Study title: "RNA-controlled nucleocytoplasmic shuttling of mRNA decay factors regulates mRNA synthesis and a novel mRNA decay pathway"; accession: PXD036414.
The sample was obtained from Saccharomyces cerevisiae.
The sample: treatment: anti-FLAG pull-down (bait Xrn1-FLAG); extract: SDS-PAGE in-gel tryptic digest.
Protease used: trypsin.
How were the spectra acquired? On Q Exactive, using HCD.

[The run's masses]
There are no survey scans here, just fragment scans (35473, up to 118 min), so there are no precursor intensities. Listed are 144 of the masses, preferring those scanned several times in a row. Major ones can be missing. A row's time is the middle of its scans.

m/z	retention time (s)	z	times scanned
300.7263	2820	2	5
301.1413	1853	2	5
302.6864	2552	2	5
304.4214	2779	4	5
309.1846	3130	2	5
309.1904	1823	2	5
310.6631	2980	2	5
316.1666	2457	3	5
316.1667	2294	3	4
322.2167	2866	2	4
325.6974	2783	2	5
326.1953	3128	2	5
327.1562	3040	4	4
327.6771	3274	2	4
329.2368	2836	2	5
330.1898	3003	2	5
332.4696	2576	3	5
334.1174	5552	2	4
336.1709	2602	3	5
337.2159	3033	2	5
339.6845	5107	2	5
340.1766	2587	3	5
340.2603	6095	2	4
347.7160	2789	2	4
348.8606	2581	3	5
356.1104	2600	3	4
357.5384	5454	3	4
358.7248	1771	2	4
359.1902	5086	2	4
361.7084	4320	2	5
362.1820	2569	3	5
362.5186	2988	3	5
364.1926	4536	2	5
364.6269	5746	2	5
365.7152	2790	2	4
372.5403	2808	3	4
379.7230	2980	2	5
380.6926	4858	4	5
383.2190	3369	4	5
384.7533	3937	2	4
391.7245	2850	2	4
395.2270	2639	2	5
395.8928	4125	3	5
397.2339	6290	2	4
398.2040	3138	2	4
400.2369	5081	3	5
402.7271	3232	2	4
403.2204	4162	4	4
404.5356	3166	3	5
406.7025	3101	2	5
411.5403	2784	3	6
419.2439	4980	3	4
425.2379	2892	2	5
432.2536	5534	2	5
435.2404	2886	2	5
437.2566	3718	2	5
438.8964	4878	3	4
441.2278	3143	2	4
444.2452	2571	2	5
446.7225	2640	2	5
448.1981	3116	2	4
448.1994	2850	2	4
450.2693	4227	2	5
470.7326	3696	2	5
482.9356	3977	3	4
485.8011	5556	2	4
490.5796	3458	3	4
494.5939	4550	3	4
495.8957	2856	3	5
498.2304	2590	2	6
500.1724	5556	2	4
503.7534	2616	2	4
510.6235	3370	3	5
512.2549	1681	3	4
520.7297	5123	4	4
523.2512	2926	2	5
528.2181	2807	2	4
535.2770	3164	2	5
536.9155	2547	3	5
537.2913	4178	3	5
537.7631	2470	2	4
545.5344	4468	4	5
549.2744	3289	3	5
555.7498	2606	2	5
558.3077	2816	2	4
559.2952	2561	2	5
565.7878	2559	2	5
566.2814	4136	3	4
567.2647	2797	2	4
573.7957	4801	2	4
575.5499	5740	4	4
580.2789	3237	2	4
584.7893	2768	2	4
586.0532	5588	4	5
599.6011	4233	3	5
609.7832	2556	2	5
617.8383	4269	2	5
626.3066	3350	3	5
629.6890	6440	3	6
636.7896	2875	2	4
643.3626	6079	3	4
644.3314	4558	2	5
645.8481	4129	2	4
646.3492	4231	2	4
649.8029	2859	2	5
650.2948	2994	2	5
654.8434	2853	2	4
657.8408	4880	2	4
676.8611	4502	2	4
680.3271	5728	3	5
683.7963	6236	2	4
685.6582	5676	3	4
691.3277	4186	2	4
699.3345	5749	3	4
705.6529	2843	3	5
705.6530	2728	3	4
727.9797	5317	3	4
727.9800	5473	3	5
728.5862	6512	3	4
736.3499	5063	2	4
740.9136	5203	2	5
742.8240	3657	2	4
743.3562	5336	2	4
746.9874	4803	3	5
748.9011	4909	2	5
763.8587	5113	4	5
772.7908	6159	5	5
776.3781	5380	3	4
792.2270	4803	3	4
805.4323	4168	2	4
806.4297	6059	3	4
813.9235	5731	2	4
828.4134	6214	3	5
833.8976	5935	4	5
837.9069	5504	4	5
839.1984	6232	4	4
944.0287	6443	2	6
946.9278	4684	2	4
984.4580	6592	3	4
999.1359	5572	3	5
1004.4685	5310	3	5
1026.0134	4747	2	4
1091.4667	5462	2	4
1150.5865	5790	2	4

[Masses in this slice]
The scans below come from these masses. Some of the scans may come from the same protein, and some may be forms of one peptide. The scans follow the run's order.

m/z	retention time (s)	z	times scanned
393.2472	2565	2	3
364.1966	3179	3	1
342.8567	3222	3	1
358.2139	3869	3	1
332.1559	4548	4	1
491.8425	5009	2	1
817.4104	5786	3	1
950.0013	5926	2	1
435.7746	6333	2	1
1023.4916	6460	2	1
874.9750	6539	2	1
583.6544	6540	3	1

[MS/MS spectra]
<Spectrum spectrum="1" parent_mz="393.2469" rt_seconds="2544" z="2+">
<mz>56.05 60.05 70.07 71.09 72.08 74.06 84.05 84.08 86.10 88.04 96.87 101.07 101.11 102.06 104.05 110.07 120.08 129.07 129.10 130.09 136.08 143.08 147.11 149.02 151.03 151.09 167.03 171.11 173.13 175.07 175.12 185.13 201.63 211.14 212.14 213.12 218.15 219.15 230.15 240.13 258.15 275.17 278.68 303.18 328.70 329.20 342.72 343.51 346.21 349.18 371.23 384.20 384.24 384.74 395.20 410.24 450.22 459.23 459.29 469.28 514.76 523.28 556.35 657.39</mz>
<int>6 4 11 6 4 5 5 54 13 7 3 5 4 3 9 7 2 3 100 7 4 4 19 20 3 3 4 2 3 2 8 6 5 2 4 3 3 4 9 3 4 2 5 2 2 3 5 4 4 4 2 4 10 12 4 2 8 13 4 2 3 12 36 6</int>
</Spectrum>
Explained peaks: 147.11 = y1 +K | 275.17 = y2 +Q | 346.21 = y3 +A | 459.29 = y4 +L | 556.35 = y5 +P | 278.68 = y5++ | 657.39 = y6 +T | 329.20 = y6++ | 230.15 = b2 +KT | 129.10 = y1-H2O | 130.09 = y1-NH3 | 258.15 = y2-NH3 | 212.14 = b2-H2O | 213.12 = b2-NH3 | 101.11 = a1 | 384.24 = precursor-H2O++ | 384.74 = precursor-NH3++ | 410.24 = internal-PLAQ | 70.07 = Imm-P | 74.06 = Imm-T | 84.05 = Imm-Q-NH3 | 84.08 = Imm-K-NH3 | 86.10 = Imm-L/I | 101.07 = Imm-Q
Proposed sequence: KTPLAQK (confidence 0.99)

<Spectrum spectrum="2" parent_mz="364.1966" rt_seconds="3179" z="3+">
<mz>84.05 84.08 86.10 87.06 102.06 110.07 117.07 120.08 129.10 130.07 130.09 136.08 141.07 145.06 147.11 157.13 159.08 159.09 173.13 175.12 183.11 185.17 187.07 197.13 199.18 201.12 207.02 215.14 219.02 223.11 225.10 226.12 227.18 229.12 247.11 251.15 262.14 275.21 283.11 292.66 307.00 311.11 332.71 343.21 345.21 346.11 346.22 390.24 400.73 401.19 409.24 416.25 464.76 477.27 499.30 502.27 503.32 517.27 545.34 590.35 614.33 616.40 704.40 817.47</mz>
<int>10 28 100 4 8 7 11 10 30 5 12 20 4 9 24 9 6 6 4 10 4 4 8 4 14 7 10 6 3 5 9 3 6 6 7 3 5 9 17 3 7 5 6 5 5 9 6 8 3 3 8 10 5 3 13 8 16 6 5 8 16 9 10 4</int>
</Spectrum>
Explained peaks: 147.11 = y1 +K | 262.14 = y2 +D | 390.24 = y3 +K | 503.32 = y4 +I | 590.35 = y5 +S | 704.40 = y6 +N | 817.47 = y7 +L | 409.24 = y7++ | 502.27 = y9++ +GE | 145.06 = b2 +SG | 129.10 = y1-H2O | 130.09 = y1-NH3 | 400.73 = y7-NH3++ | 464.76 = y8-H2O++ | 117.07 = a2 | 84.05 = Imm-E-H2O | 84.08 = Imm-K-NH3 | 86.10 = Imm-L/I | 87.06 = Imm-N | 102.06 = Imm-E
Proposed sequence: SGELNSIKDK (confidence 0.99)

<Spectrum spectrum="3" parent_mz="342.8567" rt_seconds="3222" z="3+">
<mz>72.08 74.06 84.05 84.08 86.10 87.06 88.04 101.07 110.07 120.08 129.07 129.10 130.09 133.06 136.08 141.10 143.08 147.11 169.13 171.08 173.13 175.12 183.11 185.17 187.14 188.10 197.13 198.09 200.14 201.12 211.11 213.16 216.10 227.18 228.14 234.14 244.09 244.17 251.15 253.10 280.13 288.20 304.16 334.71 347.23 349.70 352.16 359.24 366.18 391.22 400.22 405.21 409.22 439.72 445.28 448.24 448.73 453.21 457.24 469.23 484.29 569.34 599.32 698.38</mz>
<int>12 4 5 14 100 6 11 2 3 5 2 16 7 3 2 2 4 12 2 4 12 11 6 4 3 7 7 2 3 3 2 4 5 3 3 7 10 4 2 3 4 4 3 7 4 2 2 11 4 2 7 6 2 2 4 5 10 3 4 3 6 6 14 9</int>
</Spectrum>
Explained peaks: 147.11 = y1 +K | 74.06 = y1++ | 234.14 = y2 +S | 347.23 = y3 +L | 484.29 = y4 +H | 599.32 = y5 +D | 698.38 = y6 +V | 349.70 = y6++ | 400.22 = y7++ +T | 457.24 = y8++ +N | 228.14 = b2 +IN | 129.10 = y1-H2O | 130.09 = y1-NH3 | 391.22 = y7-H2O++ | 448.24 = y8-H2O++ | 448.73 = y8-NH3++ | 211.11 = b2-NH3 | 200.14 = a2 | 173.13 = internal-TV-CO | 183.11 = internal-TV-H2O | 188.10 = internal-NT-CO | 198.09 = internal-NT-H2O | 201.12 = internal-TV | 216.10 = internal-NT | 251.15 = internal-HL | 253.10 = internal-DH | 352.16 = internal-VDH | 366.18 = internal-DHL | 453.21 = internal-TVDH | 72.08 = Imm-V | 84.08 = Imm-K-NH3 | 86.10 = Imm-L/I | 87.06 = Imm-N | 88.04 = Imm-D | 110.07 = Imm-H
Proposed sequence: INTVDHLSK (confidence 0.99)

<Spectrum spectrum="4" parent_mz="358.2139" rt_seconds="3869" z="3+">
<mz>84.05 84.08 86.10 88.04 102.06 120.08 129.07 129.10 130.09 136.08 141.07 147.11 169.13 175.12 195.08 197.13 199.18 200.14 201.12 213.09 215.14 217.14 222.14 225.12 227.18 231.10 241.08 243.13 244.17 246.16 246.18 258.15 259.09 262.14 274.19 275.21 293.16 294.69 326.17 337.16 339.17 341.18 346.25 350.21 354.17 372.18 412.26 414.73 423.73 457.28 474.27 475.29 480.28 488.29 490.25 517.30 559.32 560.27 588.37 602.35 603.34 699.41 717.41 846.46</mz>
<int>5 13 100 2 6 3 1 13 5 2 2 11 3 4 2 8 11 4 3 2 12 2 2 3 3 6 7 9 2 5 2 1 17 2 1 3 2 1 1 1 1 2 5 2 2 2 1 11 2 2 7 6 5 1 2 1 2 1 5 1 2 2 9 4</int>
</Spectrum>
Explained peaks: 147.11 = y1 +K | 275.21 = y2 +K | 346.25 = y3 +A | 475.29 = y4 +E | 588.37 = y5 +I | 294.69 = y5++ | 717.41 = y6 +E | 846.46 = y7 +E | 423.73 = y7++ | 480.28 = y8++ +L | 227.18 = b2 +IL | 129.10 = y1-H2O | 130.09 = y1-NH3 | 457.28 = y4-H2O | 699.41 = y6-H2O | 350.21 = y6-H2O++ | 414.73 = y7-H2O++ | 199.18 = a2 | 200.14 = internal-AK | 215.14 = internal-LE-CO | 225.12 = internal-LE-H2O | 231.10 = internal-EE-CO | 241.08 = internal-EE-H2O | 243.13 = internal-LE | 259.09 = internal-EE | 354.17 = internal-LEE-H2O | 372.18 = internal-LEE | 84.05 = Imm-E-H2O | 84.08 = Imm-K-NH3 | 86.10 = Imm-L/I | 102.06 = Imm-E
Proposed sequence: ILEEIEAKK (confidence 0.99)

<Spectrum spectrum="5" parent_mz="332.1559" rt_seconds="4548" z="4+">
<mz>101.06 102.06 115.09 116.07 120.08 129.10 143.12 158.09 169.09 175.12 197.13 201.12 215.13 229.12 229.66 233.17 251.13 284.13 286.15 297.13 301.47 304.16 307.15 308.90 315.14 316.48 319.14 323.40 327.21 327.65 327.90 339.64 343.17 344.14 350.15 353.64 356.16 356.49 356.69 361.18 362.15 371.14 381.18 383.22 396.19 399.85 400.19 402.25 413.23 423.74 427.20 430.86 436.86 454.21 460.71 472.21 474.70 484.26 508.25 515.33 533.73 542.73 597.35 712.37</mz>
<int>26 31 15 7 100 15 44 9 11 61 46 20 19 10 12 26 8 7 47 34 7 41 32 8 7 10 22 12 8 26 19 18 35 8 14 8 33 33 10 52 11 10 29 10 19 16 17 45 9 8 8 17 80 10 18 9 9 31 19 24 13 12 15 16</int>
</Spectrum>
Explained peaks: none
Proposed sequence: unknown

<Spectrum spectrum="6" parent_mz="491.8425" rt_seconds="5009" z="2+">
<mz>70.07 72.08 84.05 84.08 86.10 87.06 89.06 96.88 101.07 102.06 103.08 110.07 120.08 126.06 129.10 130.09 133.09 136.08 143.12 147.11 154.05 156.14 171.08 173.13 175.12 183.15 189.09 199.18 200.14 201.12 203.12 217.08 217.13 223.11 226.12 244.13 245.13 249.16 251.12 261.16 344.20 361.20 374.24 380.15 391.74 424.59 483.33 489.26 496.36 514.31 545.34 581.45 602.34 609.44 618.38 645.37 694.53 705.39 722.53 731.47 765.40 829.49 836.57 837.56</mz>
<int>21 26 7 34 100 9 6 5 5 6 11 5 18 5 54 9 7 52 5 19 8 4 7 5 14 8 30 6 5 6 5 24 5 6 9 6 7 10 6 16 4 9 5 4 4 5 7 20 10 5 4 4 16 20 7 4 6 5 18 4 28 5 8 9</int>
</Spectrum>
Explained peaks: 147.11 = y1 +K | 261.16 = y2 +N | 374.24 = y3 +L | 496.36 = b4 | 609.44 = b5 +I | 722.53 = b6 +L | 836.57 = b7 +N | 129.10 = y1-H2O | 130.09 = y1-NH3 | 244.13 = y2-NH3 | 581.45 = a5 | 694.53 = a6 | 483.33 = precursor-NH3++ | 84.08 = Imm-K-NH3 | 86.10 = Imm-L/I | 87.06 = Imm-N
Proposed sequence: RLILILNK (confidence 0.90); else RLLLLLNK (confidence 0.10)

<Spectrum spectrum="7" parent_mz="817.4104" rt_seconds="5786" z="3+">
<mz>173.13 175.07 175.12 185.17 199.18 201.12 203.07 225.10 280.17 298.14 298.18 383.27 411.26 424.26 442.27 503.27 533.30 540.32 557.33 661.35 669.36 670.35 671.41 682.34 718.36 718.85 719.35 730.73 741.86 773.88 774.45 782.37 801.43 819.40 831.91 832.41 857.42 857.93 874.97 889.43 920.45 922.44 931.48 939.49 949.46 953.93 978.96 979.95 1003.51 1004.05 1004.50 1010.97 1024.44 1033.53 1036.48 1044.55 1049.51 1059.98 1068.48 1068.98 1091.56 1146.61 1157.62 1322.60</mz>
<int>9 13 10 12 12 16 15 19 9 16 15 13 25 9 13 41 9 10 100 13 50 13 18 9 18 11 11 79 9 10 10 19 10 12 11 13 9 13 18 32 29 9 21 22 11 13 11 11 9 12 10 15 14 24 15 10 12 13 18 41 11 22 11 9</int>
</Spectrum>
Explained peaks: none
Proposed sequence: no reliable match

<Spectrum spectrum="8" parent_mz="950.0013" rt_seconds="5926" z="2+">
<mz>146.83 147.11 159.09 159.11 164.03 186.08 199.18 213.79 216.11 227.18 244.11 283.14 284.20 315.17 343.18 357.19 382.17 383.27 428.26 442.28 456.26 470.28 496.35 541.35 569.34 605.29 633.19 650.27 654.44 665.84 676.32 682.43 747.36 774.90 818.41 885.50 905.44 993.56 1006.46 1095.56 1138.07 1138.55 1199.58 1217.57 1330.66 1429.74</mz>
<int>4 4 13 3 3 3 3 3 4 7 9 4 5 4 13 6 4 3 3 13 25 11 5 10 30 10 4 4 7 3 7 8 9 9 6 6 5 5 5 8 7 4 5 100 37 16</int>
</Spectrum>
Explained peaks: 147.11 = y1 +K | 605.29 = y5 | 676.32 = y6 +A | 747.36 = y7 +A | 818.41 = y8 +A | 905.44 = y9 +S | 1217.57 = y12 +PNT | 1330.66 = y13 +L | 665.84 = y13++ | 1429.74 = y14 +V | 227.18 = b2 +IL | 284.20 = b3 +G | 470.28 = b4 +W | 569.34 = b5 +V | 682.43 = b6 +L | 1199.58 = y12-H2O | 199.18 = a2 | 442.28 = a4 | 541.35 = a5 | 654.44 = a6 | 216.11 = internal-GW-CO | 244.11 = internal-GW | 343.18 = internal-GWV | 357.19 = internal-LGW | 456.26 = internal-LGWV | 159.09 = Imm-W
Proposed sequence: ILGWVLPNTSAAASQQDK (confidence 0.99)

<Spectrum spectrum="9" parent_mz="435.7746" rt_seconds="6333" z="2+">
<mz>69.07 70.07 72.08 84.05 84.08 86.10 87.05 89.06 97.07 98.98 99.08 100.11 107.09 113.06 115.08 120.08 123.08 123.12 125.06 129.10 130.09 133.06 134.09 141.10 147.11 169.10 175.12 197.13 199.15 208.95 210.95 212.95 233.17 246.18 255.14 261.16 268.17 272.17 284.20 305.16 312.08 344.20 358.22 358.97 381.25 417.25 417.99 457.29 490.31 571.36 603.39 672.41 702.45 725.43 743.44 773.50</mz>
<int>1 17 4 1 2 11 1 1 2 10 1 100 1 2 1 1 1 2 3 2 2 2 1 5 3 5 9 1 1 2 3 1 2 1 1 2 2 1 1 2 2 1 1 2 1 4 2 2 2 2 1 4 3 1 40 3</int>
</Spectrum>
Explained peaks: 147.11 = y1 +K | 246.18 = y2 +V | 490.31 = y4 +ML | 603.39 = y5 +L | 702.45 = y6 +V | 773.50 = y7 +A | 169.10 = b2 +PA | 268.17 = b3 +V | 381.25 = b4 +L | 129.10 = y1-H2O | 130.09 = y1-NH3 | 141.10 = a2 | 284.20 = internal-AVL | 344.20 = internal-VLM | 358.22 = internal-LML | 457.29 = internal-VLML | 70.07 = Imm-P | 72.08 = Imm-V | 84.08 = Imm-K-NH3 | 86.10 = Imm-L/I
Proposed sequence: PAVLMLVK (confidence 0.80)

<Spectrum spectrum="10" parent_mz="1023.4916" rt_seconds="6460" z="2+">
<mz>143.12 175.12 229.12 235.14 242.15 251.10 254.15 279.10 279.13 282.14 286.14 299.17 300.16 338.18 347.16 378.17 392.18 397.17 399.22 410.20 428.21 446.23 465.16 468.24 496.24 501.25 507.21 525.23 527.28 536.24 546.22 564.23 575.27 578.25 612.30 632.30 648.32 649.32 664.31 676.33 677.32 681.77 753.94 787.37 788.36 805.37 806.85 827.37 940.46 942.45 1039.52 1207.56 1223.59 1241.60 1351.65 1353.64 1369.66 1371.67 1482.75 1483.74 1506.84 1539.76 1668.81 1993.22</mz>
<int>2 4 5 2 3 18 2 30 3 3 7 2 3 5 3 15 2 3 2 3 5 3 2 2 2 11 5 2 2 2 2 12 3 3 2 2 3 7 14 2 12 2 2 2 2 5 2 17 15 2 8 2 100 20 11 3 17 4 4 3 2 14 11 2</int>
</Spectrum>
Explained peaks: none
Proposed sequence: no confident match

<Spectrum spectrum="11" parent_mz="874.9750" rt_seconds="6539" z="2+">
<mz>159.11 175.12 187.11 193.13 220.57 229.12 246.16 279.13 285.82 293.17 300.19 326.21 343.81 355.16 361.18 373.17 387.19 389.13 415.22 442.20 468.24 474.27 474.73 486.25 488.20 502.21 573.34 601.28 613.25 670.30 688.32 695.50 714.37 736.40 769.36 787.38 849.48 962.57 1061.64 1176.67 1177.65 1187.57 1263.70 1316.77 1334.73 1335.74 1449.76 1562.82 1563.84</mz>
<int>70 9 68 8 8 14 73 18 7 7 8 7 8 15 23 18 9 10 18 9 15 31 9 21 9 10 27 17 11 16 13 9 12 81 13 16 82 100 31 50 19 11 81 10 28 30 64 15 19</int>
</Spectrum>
Explained peaks: 175.12 = y1 +R | 246.16 = y2 +A | 361.18 = y3 +D | 474.27 = y4 +L | 573.34 = y5 +V | 736.40 = y6 +Y | 849.48 = y7 +L | 962.57 = y8 +I | 1061.64 = y9 +V | 1176.67 = y10 +D | 1263.70 = y11 +S | 1334.73 = y12 +A | 1449.76 = y13 +D | 187.11 = b2 +SV | 300.19 = b3 +I | 415.22 = b4 +D | 486.25 = b5 +A | 688.32 = b7 +SD | 787.38 = b8 +V | 468.24 = b5-H2O | 670.30 = b7-H2O | 769.36 = b8-H2O | 159.11 = a2 | 229.12 = internal-ID | 373.17 = internal-ASDV | 387.19 = internal-IDAS | 389.13 = internal-DASD | 1335.74 = y12 M+1
Proposed sequence: SVIDASDVILYVLDAR (confidence 0.99)

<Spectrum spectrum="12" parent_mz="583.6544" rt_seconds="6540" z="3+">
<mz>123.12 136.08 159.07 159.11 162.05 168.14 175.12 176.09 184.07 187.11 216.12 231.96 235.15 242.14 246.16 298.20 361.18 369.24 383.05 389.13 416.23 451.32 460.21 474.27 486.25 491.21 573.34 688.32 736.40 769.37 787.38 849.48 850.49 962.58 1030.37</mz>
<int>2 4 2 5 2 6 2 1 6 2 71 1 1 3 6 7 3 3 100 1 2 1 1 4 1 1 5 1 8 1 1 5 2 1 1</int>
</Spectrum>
The same neutral mass as scan 11, in a different charge state and at about the same time. Recurring here: scan 11's y1, y2, y3, y4, y5, y6, y7 and y8.
Explained peaks: 175.12 = y1 +R | 246.16 = y2 +A | 361.18 = y3 +D | 474.27 = y4 +L | 573.34 = y5 +V | 736.40 = y6 +Y | 849.48 = y7 +L | 962.58 = y8 +I | 187.11 = b2 +SV | 486.25 = b5 +IDA | 688.32 = b7 +SD | 787.38 = b8 +V | 769.37 = b8-H2O | 159.11 = a2 | 136.08 = Imm-Y
Proposed sequence: SVIDASDVILYVLDAR (confidence 0.99)

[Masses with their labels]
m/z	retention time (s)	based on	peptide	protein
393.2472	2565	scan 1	KTPLAQK	RPL3
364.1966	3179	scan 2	SGELNSIKDK	UTP9
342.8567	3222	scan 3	INTVDHLSK	UTP9
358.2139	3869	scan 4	ILEEIEAKK	NUG1
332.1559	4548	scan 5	unknown	-
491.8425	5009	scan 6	RLILILNK	NUG1 (or a close relative)
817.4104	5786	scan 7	unknown	-
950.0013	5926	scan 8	ILGWVLPNTSAAASQQDK	NUG1
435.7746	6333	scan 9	PAVLMLVK (uncertain)	NUG1, if the peptide is right
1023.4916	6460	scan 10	unknown	-
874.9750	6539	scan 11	SVIDASDVILYVLDAR	NUG1
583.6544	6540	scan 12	SVIDASDVILYVLDAR	NUG1

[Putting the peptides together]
- Scans 2 and 3: 2 peptides of U3 small nucleolar RNA-associated protein 9 (UTP9, P38882). These scans cover residues 424-432 and 464-473 of its 575 residues.
- Scans 4, 6, 8, 11 and 12: 4 peptides of Nuclear GTP-binding protein NUG1 (NUG1, P40010). These scans cover residues 60-68, 171-186, 207-214 and 449-466 of its 520 residues. 1 of the peptides could also come from a close relative. Scan 9 may belong here too.